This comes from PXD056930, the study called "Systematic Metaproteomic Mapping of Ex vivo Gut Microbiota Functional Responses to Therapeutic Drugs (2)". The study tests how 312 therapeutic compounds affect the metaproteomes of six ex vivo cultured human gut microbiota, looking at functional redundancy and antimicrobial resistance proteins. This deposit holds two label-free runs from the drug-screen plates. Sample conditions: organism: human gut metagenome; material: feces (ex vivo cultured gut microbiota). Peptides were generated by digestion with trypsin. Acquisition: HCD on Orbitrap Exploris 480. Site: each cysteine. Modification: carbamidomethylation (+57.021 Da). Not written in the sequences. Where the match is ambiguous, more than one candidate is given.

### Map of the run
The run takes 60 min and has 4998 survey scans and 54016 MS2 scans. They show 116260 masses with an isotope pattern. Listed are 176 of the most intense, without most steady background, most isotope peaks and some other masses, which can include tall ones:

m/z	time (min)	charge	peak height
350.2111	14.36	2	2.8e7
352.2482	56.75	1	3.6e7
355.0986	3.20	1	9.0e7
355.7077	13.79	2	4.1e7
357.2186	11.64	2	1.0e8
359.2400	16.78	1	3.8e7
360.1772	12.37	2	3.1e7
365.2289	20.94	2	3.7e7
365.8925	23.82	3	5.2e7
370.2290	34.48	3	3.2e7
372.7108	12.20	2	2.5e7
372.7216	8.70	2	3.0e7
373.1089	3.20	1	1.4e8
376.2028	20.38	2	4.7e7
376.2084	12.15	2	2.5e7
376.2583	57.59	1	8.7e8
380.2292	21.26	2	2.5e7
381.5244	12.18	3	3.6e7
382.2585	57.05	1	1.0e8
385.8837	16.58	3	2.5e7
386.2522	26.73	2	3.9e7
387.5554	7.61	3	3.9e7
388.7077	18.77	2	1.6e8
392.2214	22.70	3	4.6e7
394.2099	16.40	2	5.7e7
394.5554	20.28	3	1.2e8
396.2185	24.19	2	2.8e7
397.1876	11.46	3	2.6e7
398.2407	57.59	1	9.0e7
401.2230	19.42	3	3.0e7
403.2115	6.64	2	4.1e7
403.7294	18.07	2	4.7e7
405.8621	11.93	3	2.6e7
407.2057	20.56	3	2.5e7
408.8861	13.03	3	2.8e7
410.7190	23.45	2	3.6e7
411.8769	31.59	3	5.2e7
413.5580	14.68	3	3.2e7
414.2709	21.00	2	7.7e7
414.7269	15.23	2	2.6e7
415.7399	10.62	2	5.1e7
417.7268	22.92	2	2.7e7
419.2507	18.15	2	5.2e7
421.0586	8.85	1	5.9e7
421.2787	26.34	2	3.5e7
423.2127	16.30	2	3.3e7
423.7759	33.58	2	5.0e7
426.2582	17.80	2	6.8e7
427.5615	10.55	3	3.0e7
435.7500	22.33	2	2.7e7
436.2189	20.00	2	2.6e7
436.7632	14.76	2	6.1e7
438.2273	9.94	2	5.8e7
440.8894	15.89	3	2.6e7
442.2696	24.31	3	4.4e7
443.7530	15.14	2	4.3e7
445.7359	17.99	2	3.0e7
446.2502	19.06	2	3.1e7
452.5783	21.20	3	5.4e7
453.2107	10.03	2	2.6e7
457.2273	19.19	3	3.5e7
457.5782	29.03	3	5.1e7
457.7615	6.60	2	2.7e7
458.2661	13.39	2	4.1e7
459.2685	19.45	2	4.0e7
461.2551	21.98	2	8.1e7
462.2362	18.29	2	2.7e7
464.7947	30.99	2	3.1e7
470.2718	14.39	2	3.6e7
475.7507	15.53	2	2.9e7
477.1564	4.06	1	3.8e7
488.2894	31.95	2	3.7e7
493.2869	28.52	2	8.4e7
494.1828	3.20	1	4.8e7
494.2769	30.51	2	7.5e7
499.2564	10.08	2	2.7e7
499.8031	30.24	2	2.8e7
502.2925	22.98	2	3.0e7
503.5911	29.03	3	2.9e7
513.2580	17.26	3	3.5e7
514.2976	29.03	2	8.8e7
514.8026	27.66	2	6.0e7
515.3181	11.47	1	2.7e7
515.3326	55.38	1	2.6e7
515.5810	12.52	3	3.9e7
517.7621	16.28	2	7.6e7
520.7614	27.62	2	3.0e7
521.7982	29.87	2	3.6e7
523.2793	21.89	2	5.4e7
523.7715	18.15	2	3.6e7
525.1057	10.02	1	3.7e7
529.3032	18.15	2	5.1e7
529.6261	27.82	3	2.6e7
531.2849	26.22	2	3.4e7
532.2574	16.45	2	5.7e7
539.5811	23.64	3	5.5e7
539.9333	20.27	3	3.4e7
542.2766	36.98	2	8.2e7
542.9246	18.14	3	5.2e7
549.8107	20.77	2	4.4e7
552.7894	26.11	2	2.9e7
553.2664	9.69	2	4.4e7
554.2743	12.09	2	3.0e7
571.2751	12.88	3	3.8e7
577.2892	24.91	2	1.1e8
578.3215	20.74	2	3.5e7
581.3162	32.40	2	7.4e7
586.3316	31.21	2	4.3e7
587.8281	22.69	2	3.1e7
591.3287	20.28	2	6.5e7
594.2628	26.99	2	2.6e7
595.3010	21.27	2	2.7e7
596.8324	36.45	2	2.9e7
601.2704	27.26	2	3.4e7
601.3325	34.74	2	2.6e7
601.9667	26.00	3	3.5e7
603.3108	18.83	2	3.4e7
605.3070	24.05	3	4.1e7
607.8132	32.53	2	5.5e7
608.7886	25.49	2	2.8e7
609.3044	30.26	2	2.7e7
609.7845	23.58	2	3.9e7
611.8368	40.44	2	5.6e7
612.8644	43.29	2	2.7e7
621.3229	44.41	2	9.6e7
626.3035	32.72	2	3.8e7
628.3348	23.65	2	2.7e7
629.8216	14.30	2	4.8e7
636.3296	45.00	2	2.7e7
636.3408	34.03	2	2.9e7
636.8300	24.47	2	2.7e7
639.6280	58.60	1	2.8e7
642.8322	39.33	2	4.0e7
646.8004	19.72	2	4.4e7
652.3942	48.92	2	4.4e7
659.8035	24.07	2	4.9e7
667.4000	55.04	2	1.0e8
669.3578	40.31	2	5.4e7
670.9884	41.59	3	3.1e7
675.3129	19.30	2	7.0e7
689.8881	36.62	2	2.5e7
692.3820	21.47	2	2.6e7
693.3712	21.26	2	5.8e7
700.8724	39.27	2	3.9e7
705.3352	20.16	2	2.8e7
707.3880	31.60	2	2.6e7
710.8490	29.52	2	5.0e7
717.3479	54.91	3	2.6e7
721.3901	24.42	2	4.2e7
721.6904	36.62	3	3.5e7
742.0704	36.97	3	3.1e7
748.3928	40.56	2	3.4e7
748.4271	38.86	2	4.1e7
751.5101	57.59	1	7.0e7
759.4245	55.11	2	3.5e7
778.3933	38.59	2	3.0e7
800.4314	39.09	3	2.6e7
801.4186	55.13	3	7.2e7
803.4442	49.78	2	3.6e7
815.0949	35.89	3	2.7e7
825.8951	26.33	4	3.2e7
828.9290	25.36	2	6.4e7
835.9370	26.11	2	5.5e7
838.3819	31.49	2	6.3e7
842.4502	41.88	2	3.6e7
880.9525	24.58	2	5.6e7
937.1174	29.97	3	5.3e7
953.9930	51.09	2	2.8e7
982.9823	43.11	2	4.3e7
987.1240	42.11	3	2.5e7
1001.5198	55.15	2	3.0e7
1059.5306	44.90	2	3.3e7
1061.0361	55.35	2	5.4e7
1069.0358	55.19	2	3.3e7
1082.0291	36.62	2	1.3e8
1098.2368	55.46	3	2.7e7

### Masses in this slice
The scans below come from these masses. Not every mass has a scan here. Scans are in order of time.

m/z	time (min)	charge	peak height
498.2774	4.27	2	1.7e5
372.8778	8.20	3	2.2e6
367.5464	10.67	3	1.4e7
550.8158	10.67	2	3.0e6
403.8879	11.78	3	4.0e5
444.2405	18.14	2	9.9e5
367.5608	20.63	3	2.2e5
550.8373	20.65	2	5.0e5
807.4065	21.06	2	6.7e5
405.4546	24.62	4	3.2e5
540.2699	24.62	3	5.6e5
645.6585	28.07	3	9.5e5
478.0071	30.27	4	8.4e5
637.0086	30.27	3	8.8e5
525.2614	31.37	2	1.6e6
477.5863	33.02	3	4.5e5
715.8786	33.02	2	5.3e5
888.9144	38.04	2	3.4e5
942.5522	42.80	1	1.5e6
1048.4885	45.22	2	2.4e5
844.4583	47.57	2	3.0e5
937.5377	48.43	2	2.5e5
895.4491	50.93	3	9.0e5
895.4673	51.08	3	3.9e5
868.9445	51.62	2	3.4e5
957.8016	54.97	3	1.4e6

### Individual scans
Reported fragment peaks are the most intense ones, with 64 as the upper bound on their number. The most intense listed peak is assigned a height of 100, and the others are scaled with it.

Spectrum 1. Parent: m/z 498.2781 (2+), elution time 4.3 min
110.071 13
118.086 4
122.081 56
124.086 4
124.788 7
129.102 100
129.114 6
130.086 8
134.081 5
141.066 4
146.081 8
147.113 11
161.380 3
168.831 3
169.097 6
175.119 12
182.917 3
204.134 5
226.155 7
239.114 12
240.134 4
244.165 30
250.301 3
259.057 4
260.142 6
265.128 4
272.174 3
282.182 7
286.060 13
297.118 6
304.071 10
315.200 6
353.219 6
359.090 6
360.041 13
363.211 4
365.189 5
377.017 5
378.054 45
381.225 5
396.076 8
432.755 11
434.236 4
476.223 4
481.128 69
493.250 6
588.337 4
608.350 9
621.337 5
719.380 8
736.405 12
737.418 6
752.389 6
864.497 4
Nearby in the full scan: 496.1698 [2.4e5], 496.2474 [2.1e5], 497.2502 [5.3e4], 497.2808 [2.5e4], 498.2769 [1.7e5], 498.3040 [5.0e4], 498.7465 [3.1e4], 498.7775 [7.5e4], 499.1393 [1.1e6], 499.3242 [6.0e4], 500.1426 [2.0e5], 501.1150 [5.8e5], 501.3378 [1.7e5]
Ion assignments: {"y1 +K": 147.113, "y2 +P": 244.165, "y3 +H": 381.225, "y5 +NI": 608.350, "y6 +Q": 736.405, "y7 +K": 864.497, "y7 2+": 432.755, "b2 +MK": 260.142, "b6": 752.389, "y1-H2O": 129.102, "y1-NH3": 130.086, "y2-H2O": 226.155, "y3-H2O": 363.211, "y6-NH3": 719.380, "Imm-H": 110.071}
Possible sequences: {"MKQNIHPK": "confident, 99%"}

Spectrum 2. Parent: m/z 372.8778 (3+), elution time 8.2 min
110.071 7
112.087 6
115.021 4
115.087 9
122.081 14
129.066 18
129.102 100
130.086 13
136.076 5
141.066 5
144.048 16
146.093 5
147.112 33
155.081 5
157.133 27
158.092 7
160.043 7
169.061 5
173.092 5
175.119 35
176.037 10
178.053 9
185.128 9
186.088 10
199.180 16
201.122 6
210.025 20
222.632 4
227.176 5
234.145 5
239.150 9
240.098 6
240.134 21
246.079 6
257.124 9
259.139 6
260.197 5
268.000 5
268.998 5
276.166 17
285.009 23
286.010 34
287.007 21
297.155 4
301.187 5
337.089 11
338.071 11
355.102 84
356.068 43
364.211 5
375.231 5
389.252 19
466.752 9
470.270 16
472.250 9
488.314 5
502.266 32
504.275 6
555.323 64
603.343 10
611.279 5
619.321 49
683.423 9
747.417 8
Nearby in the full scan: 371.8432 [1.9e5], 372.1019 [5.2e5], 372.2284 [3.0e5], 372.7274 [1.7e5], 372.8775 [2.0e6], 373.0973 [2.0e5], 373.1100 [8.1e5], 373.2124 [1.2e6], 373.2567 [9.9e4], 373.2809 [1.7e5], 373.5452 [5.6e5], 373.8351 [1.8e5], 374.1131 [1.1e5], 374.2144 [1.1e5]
Ion assignments: {"y1 +R": 175.119, "y2 +T": 276.166, "y3 +V": 375.231, "y5 +PM(ox)": 619.321, "y6 +K": 747.417, "y8 2+ +GQ": 466.752, "y9 2+ +A": 502.266, "b2 +IA": 185.128, "y1-NH3": 158.092, "y2-NH3": 259.139, "y5-CH4SO": 555.323, "y6-CH4SO": 683.423, "y9-CH4SO 2+": 470.270, "a2": 157.133, "internal-AGQ": 257.124, "Imm-R-NH3": 112.087}
Possible sequences: {"IAGQKPM(ox)VTR": "confident, 99%"}

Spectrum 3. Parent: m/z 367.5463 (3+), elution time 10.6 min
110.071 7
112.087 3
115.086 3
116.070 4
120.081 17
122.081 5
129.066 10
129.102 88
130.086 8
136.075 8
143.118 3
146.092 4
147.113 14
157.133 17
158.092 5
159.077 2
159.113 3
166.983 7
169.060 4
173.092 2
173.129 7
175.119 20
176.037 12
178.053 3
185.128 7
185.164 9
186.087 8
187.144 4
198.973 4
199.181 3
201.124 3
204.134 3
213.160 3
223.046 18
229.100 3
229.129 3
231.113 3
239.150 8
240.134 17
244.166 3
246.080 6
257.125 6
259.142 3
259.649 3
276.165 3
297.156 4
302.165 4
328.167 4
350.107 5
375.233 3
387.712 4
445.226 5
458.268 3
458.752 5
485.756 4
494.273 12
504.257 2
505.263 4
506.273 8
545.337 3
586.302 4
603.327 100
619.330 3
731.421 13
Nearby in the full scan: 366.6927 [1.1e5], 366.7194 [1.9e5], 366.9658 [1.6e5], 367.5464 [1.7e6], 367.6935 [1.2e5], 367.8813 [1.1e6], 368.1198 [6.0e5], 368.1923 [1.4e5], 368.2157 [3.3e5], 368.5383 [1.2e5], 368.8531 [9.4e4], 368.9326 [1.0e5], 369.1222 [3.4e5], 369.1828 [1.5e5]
Compared with scan 2, the neutral mass is about 15.99 Da lighter. Recurring here: that scan's b2, y1, y2 and y3. Shifted by that mass, divided by the ion's charge: scan 2's y5 to 603.327, y6 to 731.421, y8 2+ to 458.752, y9 2+ to 494.273.
Ion assignments: {"y1 +R": 175.119, "y2 +T": 276.165, "y3 +V": 375.233, "y4 +M": 506.273, "y5 +P": 603.327, "y5 2+": 302.165, "y6 +K": 731.421, "y8 2+ +GQ": 458.752, "y9 2+ +A": 494.273, "b2 +IA": 185.128, "y1-NH3": 158.092, "y2-NH3": 259.142, "y5-NH3": 586.302, "y9-NH3 2+": 485.756, "a2": 157.133, "internal-AGQ": 257.125, "internal-PMV": 328.167, "Imm-R-NH3": 112.087}
Possible sequences: {"IAGQKPMVTR": "confident, 99%"}

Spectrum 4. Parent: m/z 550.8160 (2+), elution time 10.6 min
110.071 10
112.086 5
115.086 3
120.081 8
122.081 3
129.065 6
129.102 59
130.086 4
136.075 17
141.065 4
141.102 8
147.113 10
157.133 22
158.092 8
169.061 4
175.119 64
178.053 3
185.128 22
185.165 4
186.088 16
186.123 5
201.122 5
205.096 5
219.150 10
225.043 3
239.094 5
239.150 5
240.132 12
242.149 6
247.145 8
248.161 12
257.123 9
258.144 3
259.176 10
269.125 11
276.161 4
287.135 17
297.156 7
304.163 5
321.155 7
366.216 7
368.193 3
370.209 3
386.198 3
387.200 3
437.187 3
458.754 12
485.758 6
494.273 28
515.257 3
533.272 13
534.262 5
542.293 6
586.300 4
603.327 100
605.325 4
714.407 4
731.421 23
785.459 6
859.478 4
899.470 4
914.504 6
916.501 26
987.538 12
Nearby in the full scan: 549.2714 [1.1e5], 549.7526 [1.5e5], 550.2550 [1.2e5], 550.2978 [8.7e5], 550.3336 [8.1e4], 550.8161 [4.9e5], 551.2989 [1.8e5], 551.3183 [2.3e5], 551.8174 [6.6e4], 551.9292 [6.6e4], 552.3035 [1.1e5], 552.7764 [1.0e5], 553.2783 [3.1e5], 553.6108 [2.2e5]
Same neutral mass as scan 3, at another charge and at about the same time. The peaks in common include that scan's b2, y1, y5, y6, y8 2+ and y9 2+.
Ion assignments: {"y1 +R": 175.119, "y5": 603.327, "y6 +K": 731.421, "y6 2+": 366.216, "y7 +Q": 859.478, "y8 +G": 916.501, "y8 2+": 458.754, "y9 +A": 987.538, "y9 2+": 494.273, "b2 +IA": 185.128, "b3 +G": 242.149, "b4 +Q": 370.209, "y1-NH3": 158.092, "y5-NH3": 586.300, "y8-NH3": 899.470, "y9-NH3 2+": 485.758, "a2": 157.133, "internal-AG": 129.065, "internal-GQ": 186.088, "internal-VT": 201.122, "internal-AGQ": 257.123, "Imm-R-NH3": 112.086}
Possible sequences: {"IAGQKPMVTR": "confident, 99%"}

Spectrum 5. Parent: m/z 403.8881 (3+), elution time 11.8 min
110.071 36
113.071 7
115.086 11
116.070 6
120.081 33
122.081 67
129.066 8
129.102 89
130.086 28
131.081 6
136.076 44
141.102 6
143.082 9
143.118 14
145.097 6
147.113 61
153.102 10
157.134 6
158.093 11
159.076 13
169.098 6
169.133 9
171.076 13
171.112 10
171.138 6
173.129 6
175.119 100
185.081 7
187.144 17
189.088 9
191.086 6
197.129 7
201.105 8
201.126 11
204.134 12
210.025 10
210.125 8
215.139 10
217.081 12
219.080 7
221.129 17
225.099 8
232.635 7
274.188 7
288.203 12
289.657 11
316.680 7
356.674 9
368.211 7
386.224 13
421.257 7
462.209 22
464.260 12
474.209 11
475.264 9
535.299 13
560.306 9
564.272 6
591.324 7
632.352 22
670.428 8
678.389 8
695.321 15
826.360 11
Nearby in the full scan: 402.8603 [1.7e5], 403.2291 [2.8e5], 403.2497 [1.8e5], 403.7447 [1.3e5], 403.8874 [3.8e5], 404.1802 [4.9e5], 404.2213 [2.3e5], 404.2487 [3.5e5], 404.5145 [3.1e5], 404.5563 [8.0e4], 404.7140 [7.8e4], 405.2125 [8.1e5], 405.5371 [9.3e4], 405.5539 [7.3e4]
Ion assignments: no assignments
Possible sequences: unassigned

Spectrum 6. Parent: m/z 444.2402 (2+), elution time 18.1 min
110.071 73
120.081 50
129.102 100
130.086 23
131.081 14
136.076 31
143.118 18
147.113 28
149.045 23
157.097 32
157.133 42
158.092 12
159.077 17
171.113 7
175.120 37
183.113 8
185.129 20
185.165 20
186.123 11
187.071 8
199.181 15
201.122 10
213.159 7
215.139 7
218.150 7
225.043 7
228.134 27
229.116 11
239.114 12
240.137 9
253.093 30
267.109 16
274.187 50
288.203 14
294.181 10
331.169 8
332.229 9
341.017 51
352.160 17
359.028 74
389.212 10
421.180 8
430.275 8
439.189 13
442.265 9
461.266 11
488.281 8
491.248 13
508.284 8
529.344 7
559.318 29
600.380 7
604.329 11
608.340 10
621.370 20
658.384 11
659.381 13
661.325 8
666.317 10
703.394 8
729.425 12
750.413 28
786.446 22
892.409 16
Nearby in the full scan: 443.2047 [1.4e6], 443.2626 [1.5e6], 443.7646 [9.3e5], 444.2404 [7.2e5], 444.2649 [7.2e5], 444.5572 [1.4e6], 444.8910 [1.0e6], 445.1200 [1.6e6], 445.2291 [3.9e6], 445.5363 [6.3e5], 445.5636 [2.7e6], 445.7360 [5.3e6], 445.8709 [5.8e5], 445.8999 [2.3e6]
Ion assignments: {"y1 +R": 175.120, "y2 +L": 288.203, "y4 +YG": 508.284, "y5 +I": 621.370, "y6 +E": 750.413, "b2 +HE": 267.109, "y1-NH3": 158.092, "a2": 239.114, "Imm-H": 110.071, "Imm-Y": 136.076}
Possible sequences: {"HEIYGLR": "leaning, 75%", "something unlisted": "doubtful, 25%"}
Apparently also in the isolation window: VGAVAAEIR, charge 2, m/z 443.26; its peaks: b2 157.097, b3 228.134, y4 488.281, y5 559.318, y6 658.384, y7 729.425, y8 786.446

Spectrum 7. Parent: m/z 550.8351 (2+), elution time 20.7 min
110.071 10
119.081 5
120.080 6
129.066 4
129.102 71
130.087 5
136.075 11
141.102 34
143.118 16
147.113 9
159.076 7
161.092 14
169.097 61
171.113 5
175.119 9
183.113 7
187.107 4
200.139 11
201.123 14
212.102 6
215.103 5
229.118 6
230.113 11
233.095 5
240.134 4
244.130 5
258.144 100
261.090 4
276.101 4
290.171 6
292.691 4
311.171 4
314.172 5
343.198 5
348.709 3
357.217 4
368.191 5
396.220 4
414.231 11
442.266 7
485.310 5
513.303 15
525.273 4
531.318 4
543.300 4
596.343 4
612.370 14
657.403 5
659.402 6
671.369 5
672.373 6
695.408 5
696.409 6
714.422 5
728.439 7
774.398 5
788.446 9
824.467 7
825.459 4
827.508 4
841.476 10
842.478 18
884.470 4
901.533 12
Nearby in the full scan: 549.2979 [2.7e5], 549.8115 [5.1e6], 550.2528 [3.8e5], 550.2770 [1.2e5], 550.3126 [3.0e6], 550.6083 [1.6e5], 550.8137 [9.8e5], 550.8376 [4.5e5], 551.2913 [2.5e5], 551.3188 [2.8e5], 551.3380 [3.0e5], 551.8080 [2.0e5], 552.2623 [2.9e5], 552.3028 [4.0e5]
Ion assignments: {"y1 +K": 147.113, "y7": 659.402, "y8 +E": 788.446, "y9 +L": 901.533, "b2 +AK": 200.139, "b4 +LE": 442.266, "b5 +A": 513.303, "y1-H2O": 129.102, "y1-NH3": 130.087, "b2-NH3": 183.113, "a5": 485.310}
Possible sequences: {"AKLEALGATVK": "fairly confident, 90%"}
Apparently also in the isolation window: AGM(ox)VAGVIVNR, charge 2, m/z 551.81; its peaks: b2 129.066, y1 175.119, b3 276.101, y6 657.403, y7 728.439, y8 827.508

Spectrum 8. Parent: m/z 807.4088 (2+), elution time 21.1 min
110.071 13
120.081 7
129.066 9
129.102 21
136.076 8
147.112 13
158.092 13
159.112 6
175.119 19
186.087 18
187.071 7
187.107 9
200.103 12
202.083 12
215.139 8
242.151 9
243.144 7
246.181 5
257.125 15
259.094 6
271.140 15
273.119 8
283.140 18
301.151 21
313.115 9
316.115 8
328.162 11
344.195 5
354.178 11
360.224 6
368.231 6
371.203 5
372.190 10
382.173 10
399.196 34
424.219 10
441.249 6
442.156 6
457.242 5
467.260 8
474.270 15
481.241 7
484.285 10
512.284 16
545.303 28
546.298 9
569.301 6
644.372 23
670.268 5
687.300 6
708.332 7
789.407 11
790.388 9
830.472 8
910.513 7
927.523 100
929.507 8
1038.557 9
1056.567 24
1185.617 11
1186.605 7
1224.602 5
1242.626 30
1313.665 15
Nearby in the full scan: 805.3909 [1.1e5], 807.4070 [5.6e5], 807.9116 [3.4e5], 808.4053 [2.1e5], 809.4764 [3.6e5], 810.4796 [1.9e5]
Ion assignments: {"y1 +K": 147.112, "y2 +V": 246.181, "y3 +N": 360.224, "y4 +N": 474.270, "y5 +A": 545.303, "y6 +V": 644.372, "y8 +SV": 830.472, "y9 +P": 927.523, "y10 +E": 1056.567, "y11 +E": 1185.617, "y12 +G": 1242.626, "y13 +A": 1313.665, "b2 +VS": 187.107, "b3 +N": 301.151, "b4 +A": 372.190, "b7 +GEE": 687.300, "y1-H2O": 129.102, "y4-NH3": 457.242, "y10-H2O": 1038.557, "b3-H2O": 283.140, "b4-H2O": 354.178, "b7-NH3": 670.268, "a2": 159.112, "a4": 344.195, "internal-AG": 129.066, "internal-NA-CO": 158.092, "internal-NA": 186.087, "internal-GE": 187.071, "internal-SN": 202.083, "internal-EE": 259.094, "internal-SNA": 273.119, "internal-GEE": 316.115, "internal-NNV": 328.162, "internal-VANN": 399.196}
Possible sequences: {"VSNAGEEPSVVANNVK": "confident, 99%"}

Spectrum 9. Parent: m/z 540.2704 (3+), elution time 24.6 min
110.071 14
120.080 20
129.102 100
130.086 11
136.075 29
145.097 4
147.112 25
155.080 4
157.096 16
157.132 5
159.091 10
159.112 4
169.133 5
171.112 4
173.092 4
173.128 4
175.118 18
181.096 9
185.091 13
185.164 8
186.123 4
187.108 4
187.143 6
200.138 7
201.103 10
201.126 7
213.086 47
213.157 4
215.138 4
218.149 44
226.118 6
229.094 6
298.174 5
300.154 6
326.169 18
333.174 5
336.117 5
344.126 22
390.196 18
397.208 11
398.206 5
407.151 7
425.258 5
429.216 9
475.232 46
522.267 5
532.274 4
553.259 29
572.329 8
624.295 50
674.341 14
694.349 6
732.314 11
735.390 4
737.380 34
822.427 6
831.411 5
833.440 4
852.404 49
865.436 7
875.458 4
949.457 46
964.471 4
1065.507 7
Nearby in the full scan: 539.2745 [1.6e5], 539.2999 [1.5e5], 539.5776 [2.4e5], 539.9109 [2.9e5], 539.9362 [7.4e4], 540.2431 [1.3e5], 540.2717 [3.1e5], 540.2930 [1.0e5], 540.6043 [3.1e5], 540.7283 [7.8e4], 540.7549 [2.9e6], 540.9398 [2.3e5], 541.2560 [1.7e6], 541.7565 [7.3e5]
Ion assignments: {"y1 +R": 175.118, "y3 +LH": 425.258, "y4 +F": 572.329, "y5 +Y": 735.390, "y6 +S": 822.427, "y8 +DQ": 1065.507, "y11 2+ +PGK": 674.341, "b2 +GV": 157.096, "a2": 129.102, "Imm-H": 110.071, "Imm-F": 120.080, "Imm-Y": 136.075}
Possible sequences: {"GVDPGKDQSYFLHR": "confident, 99%"}

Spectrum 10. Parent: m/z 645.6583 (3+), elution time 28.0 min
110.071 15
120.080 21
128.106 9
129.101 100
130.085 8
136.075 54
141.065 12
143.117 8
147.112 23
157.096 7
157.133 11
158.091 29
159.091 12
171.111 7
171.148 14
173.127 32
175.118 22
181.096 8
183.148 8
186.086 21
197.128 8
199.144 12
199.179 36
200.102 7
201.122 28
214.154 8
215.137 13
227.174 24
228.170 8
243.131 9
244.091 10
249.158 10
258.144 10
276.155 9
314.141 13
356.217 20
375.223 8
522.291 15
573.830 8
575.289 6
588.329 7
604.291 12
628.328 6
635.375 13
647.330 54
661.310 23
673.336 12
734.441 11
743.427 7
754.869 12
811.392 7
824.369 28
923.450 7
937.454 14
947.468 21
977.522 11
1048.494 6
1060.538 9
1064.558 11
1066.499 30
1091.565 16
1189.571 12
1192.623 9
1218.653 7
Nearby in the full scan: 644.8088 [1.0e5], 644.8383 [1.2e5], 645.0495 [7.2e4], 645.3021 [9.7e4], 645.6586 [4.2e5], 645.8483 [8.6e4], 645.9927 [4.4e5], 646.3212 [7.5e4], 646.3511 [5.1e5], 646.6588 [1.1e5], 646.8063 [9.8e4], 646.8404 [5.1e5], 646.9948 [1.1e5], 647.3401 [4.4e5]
Ion assignments: {"y1 +K": 147.112, "y5": 575.289, "y9": 1060.538, "y10 +E": 1189.571, "y12 2+ +GV": 673.336, "y13 2+ +Y": 754.869, "b2 +NA": 186.086, "b3 +Q": 314.141, "y1-H2O": 129.101, "y1-NH3": 130.085, "a2": 158.091, "Imm-H": 110.071, "Imm-F": 120.080, "Imm-Y": 136.075}
Possible sequences: {"NAQLYGVEIDKEGHSFK": "confident, 99%"}

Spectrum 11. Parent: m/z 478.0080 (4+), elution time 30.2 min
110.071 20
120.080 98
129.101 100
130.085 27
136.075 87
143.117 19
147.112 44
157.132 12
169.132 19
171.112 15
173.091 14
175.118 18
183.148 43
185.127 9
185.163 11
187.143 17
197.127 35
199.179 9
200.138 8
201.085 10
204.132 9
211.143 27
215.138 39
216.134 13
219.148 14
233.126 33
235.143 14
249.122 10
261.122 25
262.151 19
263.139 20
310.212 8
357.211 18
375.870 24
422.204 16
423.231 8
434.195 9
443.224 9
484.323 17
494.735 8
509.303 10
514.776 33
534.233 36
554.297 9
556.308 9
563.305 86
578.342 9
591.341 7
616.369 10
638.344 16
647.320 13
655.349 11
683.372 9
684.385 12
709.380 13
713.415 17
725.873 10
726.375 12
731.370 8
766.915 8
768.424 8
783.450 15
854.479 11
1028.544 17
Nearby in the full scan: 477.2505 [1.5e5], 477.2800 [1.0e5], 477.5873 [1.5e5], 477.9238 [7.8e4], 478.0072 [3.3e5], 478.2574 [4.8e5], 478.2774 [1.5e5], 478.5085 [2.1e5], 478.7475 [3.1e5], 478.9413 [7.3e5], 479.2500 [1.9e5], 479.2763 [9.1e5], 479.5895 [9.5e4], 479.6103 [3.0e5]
Ion assignments: {"y1 +K": 147.112, "y4 +FSK": 509.303, "y5 +E": 638.344, "y6 +A": 709.380, "y13 2+": 725.873, "b2 +VP": 197.127, "y1-H2O": 129.101, "y1-NH3": 130.085, "a2": 169.132, "Imm-F": 120.080, "Imm-Y": 136.075, "y13 2+ 13C": 726.375}
Possible sequences: {"VPYVGVDKDNLAEFSKK": "fairly confident, 90%"}
Apparently also in the isolation window: VPLPPYITHAAQK, charge 3, m/z 478.94; its peaks: b3 310.212, y5 554.297, y6 655.349, y7 768.424, y9 1028.544

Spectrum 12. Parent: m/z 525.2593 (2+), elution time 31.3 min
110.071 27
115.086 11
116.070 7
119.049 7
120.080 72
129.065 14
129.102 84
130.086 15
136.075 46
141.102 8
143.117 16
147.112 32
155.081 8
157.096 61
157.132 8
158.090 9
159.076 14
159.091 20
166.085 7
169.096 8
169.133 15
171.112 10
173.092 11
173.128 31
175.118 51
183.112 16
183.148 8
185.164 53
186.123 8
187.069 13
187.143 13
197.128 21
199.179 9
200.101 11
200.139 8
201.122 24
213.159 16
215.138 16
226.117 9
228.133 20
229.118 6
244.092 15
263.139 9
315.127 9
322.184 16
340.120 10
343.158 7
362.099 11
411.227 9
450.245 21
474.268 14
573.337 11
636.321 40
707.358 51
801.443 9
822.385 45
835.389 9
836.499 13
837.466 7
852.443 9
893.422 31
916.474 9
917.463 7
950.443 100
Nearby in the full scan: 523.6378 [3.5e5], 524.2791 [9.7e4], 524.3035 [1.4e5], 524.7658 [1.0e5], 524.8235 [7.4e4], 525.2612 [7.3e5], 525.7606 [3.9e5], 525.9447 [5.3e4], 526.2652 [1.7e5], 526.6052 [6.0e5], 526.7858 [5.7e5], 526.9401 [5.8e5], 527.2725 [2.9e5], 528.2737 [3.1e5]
Ion assignments: {"y1 +R": 175.118, "y2 +F": 322.184, "y3 +Q": 450.245, "y4 +W": 636.321, "y5 +A": 707.358, "y6 +D": 822.385, "y7 +A": 893.422, "y8 +G": 950.443, "b2 +VG": 157.096, "b3 +A": 228.133, "b4 +D": 343.158, "y1-NH3": 158.090, "a2": 129.102, "a3": 200.139, "internal-GA": 129.065, "internal-AD-CO": 159.076, "internal-AD": 187.069, "internal-GAD": 244.092, "internal-GADA": 315.127, "Imm-F": 120.080, "Imm-W": 159.091}
Possible sequences: {"VGADAWQFR": "confident, 99%"}

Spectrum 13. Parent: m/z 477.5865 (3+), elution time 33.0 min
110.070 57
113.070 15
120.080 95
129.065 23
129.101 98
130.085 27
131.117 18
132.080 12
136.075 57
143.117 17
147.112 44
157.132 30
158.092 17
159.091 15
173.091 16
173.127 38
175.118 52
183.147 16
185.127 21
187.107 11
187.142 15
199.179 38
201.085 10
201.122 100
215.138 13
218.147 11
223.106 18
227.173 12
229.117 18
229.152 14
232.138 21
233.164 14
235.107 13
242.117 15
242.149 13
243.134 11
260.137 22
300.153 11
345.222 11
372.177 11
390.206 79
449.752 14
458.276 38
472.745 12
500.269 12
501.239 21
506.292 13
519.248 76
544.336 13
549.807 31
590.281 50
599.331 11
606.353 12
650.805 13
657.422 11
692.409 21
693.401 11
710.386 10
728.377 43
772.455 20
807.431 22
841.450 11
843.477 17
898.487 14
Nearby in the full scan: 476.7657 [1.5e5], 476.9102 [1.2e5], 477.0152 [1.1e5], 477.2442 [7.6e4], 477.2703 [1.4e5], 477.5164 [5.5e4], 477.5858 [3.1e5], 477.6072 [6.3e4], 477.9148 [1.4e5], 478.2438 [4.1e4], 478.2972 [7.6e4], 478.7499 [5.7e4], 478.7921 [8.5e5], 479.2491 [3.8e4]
Ion assignments: {"y1 +R": 175.118, "y2 +G": 232.138, "y4 +GT": 390.206, "y5 +E": 519.248, "y6 +A": 590.281, "b2 +DL": 229.117, "b5 +KIE": 599.331, "b6 +E": 728.377, "y1-NH3": 158.092, "y5-H2O": 501.239, "a2": 201.122, "internal-KIEE": 500.269}
Possible sequences: {"DLKIEELAEGTGR": "confident, 99%"}

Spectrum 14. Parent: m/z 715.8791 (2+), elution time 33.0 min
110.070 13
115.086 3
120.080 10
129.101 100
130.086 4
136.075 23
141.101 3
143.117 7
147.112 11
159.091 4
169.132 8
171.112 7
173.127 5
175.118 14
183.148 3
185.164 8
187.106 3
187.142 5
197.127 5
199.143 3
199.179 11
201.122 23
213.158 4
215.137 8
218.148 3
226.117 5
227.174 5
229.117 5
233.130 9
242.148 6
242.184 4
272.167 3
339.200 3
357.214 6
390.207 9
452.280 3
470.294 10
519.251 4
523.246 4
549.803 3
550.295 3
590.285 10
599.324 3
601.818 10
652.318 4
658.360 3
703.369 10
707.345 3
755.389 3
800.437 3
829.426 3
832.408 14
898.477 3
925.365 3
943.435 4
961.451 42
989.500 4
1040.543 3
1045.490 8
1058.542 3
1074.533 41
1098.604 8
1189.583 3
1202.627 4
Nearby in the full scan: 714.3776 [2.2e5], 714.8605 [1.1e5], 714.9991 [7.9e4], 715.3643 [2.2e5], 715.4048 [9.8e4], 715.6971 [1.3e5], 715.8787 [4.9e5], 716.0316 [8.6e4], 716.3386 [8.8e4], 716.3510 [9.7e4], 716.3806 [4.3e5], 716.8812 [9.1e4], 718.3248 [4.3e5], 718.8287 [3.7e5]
The same neutral mass as scan 13, at another charge and at about the same time. The peaks in common include scan 13's b2, y1, y4, y5 and y6.
Ion assignments: {"y1 +R": 175.118, "y4 +GTG": 390.207, "y5 +E": 519.251, "y6 +A": 590.285, "y7 +L": 703.369, "y8 +E": 832.408, "y9 +E": 961.451, "y10 +I": 1074.533, "y11 +K": 1202.627, "y11 2+": 601.818, "y12 2+ +L": 658.360, "b2 +DL": 229.117, "b3 +K": 357.214, "b4 +I": 470.294, "y9-H2O": 943.435, "b3-H2O": 339.200, "b4-H2O": 452.280, "a2": 201.122}
Possible sequences: {"DLKIEELAEGTGR": "confident, 99%"}

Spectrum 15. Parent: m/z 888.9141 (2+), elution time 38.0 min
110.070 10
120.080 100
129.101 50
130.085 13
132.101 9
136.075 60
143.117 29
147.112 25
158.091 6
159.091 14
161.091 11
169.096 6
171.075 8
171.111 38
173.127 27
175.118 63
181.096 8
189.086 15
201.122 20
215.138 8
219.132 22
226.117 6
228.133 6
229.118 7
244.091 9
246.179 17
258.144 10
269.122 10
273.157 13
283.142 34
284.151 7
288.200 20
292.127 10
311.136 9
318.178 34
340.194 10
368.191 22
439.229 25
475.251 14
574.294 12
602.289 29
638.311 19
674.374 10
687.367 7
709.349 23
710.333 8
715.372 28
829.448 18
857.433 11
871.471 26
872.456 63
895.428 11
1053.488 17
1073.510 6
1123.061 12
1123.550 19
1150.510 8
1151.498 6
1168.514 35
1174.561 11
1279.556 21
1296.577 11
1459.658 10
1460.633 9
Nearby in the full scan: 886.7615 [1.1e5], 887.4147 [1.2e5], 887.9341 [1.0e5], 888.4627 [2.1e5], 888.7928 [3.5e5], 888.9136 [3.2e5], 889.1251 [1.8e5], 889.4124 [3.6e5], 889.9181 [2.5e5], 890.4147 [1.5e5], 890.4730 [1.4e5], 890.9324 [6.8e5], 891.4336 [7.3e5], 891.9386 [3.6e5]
Ion assignments: {"y1 +K": 147.112, "y2 +V": 246.179, "y4 +ND": 475.251, "y5 +Y": 638.311, "y6 +A": 709.349, "y7 +W": 895.428, "y9 +GT": 1053.488, "y10 +N(deam)": 1168.514, "y11 +Q": 1296.577, "y12 +Y": 1459.658, "b2 +AV": 171.111, "b3 +F": 318.178, "y1-H2O": 129.101, "y1-NH3": 130.085, "y10-H2O": 1150.510, "y10-NH3": 1151.498, "y11-NH3": 1279.556, "a2": 143.117, "internal-QN(deam)": 244.091, "internal-FY-CO": 283.142, "internal-YQ": 292.127, "internal-FY": 311.136, "Imm-F": 120.080, "Imm-Y": 136.075, "Imm-W": 159.091}
Possible sequences: {"AVFYQN(deam)GTWAYNDVK": "confident, 99%"}

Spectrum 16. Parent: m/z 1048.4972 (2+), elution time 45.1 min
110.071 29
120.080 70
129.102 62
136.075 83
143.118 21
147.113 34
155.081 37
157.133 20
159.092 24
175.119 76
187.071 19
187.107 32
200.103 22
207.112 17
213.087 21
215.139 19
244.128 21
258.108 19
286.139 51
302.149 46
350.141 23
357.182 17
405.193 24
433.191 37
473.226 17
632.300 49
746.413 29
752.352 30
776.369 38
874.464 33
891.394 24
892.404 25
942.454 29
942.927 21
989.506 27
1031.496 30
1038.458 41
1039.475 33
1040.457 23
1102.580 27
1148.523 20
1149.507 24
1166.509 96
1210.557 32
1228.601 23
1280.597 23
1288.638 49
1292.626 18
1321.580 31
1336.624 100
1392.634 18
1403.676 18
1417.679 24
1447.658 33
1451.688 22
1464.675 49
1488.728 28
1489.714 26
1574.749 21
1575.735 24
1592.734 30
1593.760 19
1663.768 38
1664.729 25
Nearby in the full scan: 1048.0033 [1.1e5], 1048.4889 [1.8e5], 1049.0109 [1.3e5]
Ion assignments: {"y1 +R": 175.119, "y6": 776.369, "y7 +D": 891.394, "y8 +F": 1038.458, "y9 +Q": 1166.509, "y11 +GI": 1336.624, "y12 +Q": 1464.675, "y13 +Q": 1592.734, "y14 +A": 1663.768, "b2 +AD": 187.071, "b3 +V": 286.139, "b6 +FAQ": 632.300, "y9-H2O": 1148.523, "y9-NH3": 1149.507, "y12-NH3": 1447.658, "y13-H2O": 1574.749, "y13-NH3": 1575.735, "precursor-H2O 2+": 1039.475, "internal-AQ": 200.103, "Imm-F": 120.080, "Imm-W": 159.092, "y7 13C": 892.404}
Possible sequences: {"ADVFAQQGIQFDASQWER": "confident, 99%"}

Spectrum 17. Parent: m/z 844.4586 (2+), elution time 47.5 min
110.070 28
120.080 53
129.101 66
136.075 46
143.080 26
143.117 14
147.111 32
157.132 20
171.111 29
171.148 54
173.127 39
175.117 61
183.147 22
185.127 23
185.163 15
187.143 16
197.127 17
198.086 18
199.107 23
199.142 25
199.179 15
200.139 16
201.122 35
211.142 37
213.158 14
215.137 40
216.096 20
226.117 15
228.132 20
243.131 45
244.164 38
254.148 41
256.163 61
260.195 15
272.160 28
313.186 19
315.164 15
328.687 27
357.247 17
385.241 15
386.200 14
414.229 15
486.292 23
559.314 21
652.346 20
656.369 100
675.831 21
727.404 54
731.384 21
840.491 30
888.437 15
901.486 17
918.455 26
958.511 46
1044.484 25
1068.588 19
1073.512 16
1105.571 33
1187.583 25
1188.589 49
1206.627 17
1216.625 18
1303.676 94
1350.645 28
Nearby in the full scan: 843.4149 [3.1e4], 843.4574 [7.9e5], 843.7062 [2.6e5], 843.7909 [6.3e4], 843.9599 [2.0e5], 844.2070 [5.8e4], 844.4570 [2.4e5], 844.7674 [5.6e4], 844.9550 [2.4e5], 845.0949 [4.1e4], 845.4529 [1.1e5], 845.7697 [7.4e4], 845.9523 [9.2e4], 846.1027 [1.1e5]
Ion assignments: {"y1 +K": 147.111, "y2 +I": 260.195, "y6": 731.384, "y8 +GI": 901.486, "y9 +G": 958.511, "y10 +F": 1105.571, "y11 +T": 1206.627, "y12 +P": 1303.676, "y12 2+": 652.346, "b2 +AA": 143.080, "b3 +L": 256.163, "y1-H2O": 129.101, "internal-GGI": 228.132, "Imm-F": 120.080}
Possible sequences: {"AALEPTFGGINLEDIK": "fairly confident, 90%"}

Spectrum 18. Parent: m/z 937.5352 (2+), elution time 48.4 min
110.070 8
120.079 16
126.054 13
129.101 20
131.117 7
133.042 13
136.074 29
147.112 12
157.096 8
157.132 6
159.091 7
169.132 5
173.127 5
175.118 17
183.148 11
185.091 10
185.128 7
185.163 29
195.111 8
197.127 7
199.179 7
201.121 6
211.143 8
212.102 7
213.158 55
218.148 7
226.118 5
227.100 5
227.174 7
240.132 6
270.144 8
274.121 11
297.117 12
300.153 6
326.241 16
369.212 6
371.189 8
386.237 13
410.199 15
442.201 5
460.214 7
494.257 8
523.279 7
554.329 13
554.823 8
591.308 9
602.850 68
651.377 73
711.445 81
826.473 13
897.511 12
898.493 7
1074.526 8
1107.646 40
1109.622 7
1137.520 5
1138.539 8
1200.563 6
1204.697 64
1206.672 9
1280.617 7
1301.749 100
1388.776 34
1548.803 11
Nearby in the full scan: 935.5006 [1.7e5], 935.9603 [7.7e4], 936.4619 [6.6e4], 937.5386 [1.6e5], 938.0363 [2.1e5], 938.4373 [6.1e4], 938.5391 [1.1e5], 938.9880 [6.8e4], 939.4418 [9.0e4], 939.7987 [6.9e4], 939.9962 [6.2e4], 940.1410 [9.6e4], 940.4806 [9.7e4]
Ion assignments: {"y1 +R": 175.118, "y7": 711.445, "y8 +D": 826.473, "y9 +A": 897.511, "y11 +PI": 1107.646, "y11 2+": 554.329, "y12 +P": 1204.697, "y12 2+": 602.850, "y13 +P": 1301.749, "y13 2+": 651.377, "y14 +S": 1388.776, "y15 +C": 1548.803, "b2 +VI": 213.158, "b3 +L": 326.241, "a2": 185.163, "internal-SP-CO": 157.096, "internal-IA-CO": 157.132, "internal-PI-CO": 183.148, "internal-SP": 185.091, "internal-IA": 185.128, "internal-PP": 195.111, "internal-IL-CO": 199.179, "internal-PI": 211.143, "internal-IL": 227.174, "internal-LC": 274.121, "internal-IAD": 300.153, "internal-PPIAD": 494.257, "internal-PPPIAD": 591.308, "Imm-C(cam)": 133.042}
Possible sequences: {"VILCSPPPIADPILAAAR": "confident, 99%"}

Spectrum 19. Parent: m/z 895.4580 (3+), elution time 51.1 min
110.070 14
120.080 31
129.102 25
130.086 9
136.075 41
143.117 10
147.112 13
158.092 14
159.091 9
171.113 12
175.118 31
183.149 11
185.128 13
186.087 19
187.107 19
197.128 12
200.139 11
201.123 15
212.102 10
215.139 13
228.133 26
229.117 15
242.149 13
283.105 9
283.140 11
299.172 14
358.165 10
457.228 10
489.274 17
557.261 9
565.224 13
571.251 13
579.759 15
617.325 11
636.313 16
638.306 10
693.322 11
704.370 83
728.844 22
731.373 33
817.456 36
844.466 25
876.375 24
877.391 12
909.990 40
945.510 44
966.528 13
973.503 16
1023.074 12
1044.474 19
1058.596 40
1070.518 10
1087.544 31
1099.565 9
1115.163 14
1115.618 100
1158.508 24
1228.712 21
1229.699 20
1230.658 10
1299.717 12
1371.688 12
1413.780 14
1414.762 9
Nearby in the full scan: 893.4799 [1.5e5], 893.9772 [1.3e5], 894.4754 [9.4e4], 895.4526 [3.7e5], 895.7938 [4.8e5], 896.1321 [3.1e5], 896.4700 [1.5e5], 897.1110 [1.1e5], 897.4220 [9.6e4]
Ion assignments: {"y1 +R": 175.118, "y6": 704.370, "y7 +L": 817.456, "y8 +Q": 945.510, "y9 +L": 1058.596, "y10 +G": 1115.618, "y11 +L": 1228.712, "y13 +NA": 1413.780, "b9": 876.375, "b11 +PA": 1044.474, "b12 +N": 1158.508, "b12 2+": 579.759, "b14 2+ +IN": 693.322, "b15 2+ +A": 728.844, "y1-NH3": 158.092, "b12-NH3 2+": 571.251, "internal-LG-CO": 143.117, "internal-LG": 171.113, "internal-AL": 185.128, "internal-AN": 186.087, "internal-PV": 197.128, "internal-NI-CO": 200.139, "internal-NI": 228.133, "internal-LQ": 242.149, "internal-PAN": 283.140, "internal-ANI": 299.172, "Imm-H": 110.070, "Imm-F": 120.080}
Possible sequences: {"GPDSAHPVDPANINALGLQLPEFGVR": "fairly confident, 90%"}

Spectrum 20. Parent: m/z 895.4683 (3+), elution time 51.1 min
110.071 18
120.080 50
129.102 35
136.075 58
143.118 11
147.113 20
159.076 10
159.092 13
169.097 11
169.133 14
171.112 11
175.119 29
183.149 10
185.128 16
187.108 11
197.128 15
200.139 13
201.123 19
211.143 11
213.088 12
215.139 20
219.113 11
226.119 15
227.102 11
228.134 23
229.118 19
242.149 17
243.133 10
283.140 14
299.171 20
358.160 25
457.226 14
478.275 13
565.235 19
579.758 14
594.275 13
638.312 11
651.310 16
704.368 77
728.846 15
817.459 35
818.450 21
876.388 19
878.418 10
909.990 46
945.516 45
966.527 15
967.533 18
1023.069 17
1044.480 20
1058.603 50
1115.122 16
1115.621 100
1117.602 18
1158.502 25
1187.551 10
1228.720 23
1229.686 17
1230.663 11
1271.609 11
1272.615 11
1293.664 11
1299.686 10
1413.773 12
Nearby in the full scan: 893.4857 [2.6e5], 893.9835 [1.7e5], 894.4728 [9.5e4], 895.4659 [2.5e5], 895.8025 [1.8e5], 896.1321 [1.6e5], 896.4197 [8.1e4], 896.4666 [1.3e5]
Same precursor as scan 19 and at about the same time. Recurring here: that scan's y1, y6, y7, y8, y9, y10, y11 and y13.
Ion assignments: {"y1 +R": 175.119, "y4 +FGV": 478.275, "y6 +PE": 704.368, "y7 +L": 817.459, "y8 +Q": 945.516, "y9 +L": 1058.603, "y10 +G": 1115.621, "y11 +L": 1228.720, "y13 +NA": 1413.773, "b6": 565.235, "b9 +PVD": 876.388, "b11 +PA": 1044.480, "b12 +N": 1158.502, "b12 2+": 579.758, "b13 +I": 1271.609, "b15 2+ +NA": 728.846, "internal-LG-CO": 143.118, "internal-SA": 159.076, "internal-PA": 169.097, "internal-PV-CO": 169.133, "internal-LG": 171.112, "internal-LP-CO": 183.149, "internal-AL": 185.128, "internal-PV": 197.128, "internal-NI-CO": 200.139, "internal-LP": 211.143, "internal-PD": 213.088, "internal-PE": 227.102, "internal-NI": 228.134, "internal-LQ": 242.149, "internal-PAN": 283.140, "internal-ANI": 299.171, "Imm-H": 110.071, "Imm-F": 120.080, "b13 13C": 1272.615}
Possible sequences: {"GPDSAHPVDPANINALGLQLPEFGVR": "confident, 99%"}

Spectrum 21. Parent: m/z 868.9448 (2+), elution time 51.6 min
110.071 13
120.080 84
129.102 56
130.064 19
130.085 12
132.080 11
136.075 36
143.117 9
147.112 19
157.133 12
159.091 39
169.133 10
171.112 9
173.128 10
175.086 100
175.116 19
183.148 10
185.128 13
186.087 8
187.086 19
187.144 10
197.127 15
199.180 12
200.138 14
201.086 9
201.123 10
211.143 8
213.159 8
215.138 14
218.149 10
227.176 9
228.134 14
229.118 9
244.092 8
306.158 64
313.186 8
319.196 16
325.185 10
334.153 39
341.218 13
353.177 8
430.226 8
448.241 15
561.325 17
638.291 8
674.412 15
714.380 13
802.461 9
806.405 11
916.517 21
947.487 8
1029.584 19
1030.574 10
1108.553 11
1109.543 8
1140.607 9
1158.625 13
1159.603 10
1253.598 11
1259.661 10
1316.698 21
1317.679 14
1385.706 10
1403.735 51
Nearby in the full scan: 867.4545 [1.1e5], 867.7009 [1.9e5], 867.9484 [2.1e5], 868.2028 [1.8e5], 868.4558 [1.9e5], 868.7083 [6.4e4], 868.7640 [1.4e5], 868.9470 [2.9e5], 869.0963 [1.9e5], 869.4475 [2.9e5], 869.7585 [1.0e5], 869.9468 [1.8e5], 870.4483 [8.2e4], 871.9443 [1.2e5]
Ion assignments: {"y1 +K": 147.112, "y2 +A": 218.149, "y3 +T": 319.196, "y4 +E": 448.241, "y5 +L": 561.325, "y6 +L": 674.412, "y7 +Q": 802.461, "y8 +N": 916.517, "y9 +L": 1029.584, "y10 +E": 1158.625, "y11 +T": 1259.661, "y12 +G": 1316.698, "y13 +S": 1403.735, "b2 +FW": 334.153, "y1-H2O": 129.102, "y1-NH3": 130.085, "y2-H2O": 200.138, "y2-NH3": 201.123, "y4-H2O": 430.226, "y10-H2O": 1140.607, "y13-H2O": 1385.706, "a2": 306.158, "internal-LL-CO": 199.180, "internal-LL": 227.176, "internal-LN": 228.134, "Imm-F": 120.080, "Imm-W": 159.091}
Possible sequences: {"FWSGTELNQLLETAK": "confident, 99%"}

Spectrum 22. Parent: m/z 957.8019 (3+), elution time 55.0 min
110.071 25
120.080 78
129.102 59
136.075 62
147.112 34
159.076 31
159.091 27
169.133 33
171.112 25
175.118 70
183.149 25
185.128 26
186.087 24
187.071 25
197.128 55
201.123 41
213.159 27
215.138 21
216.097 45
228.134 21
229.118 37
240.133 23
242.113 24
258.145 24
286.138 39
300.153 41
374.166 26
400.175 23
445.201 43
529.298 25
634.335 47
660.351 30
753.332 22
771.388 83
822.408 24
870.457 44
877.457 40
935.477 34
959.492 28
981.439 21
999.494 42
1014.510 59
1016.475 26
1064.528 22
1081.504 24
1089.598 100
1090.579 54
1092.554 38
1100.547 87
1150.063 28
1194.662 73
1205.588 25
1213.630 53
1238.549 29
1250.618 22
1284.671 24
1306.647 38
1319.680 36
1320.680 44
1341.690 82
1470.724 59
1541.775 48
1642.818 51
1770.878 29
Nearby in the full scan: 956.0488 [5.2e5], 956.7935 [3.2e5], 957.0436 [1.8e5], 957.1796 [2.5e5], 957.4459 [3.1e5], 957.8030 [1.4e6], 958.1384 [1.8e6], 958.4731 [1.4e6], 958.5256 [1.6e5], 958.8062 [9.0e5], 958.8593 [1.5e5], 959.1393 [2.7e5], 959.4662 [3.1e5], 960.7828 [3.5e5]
Ion assignments: {"y1 +R": 175.118, "y5": 634.335, "y6 +H": 771.388, "y7 +V": 870.457, "y8 +E": 999.494, "y9 +T": 1100.547, "y10 +L": 1213.630, "y11 +A": 1284.671, "y12 +G": 1341.690, "y13 +E": 1470.724, "y14 +A": 1541.775, "y15 +T": 1642.818, "y16 +Q": 1770.878, "y17 2+ +V": 935.477, "y19 2+ +SA": 1014.510, "y21 2+ +GV": 1092.554, "y22 2+ +D": 1150.063, "y25 2+ +NAQ": 1306.647, "b2 +AS": 159.076, "b4 +TN": 374.166, "b5 +A": 445.201, "y23-NH3 2+": 1205.588, "b3-H2O": 242.113, "internal-AV": 171.112, "internal-AL": 185.128, "internal-NA": 186.087, "internal-EG": 187.071, "internal-LT-H2O": 197.128, "internal-EV-CO": 201.123, "internal-LT": 215.138, "internal-TN": 216.097, "internal-VQ": 228.134, "internal-EV": 229.118, "internal-VSA-H2O": 240.133, "internal-VSA": 258.145, "Imm-H": 110.071}
Possible sequences: {"ASTNAQDGVSAVQTAEGALTEVHSMLQR": "confident, 99%"}

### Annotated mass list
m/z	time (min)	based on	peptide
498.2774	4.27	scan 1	MKQNIHPK
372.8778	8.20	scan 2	IAGQKPM(ox)VTR
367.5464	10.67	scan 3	IAGQKPMVTR
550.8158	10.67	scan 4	IAGQKPMVTR
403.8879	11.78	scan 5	not assigned
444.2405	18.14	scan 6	HEIYGLR (uncertain)
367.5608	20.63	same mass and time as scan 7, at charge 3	AKLEALGATVK
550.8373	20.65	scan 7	AKLEALGATVK
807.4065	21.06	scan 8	VSNAGEEPSVVANNVK
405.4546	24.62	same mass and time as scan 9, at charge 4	GVDPGKDQSYFLHR
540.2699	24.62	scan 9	GVDPGKDQSYFLHR
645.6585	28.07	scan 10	NAQLYGVEIDKEGHSFK
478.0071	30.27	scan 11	VPYVGVDKDNLAEFSKK
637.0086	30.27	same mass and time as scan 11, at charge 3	VPYVGVDKDNLAEFSKK
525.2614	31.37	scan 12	VGADAWQFR
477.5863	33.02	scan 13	DLKIEELAEGTGR
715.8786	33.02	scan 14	DLKIEELAEGTGR
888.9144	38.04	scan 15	AVFYQN(deam)GTWAYNDVK
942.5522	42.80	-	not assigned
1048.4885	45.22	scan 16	ADVFAQQGIQFDASQWER
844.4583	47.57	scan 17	AALEPTFGGINLEDIK
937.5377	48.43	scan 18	VILCSPPPIADPILAAAR
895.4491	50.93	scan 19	GPDSAHPVDPANINALGLQLPEFGVR
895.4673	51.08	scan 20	GPDSAHPVDPANINALGLQLPEFGVR
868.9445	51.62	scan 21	FWSGTELNQLLETAK
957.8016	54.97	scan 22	ASTNAQDGVSAVQTAEGALTEVHSMLQR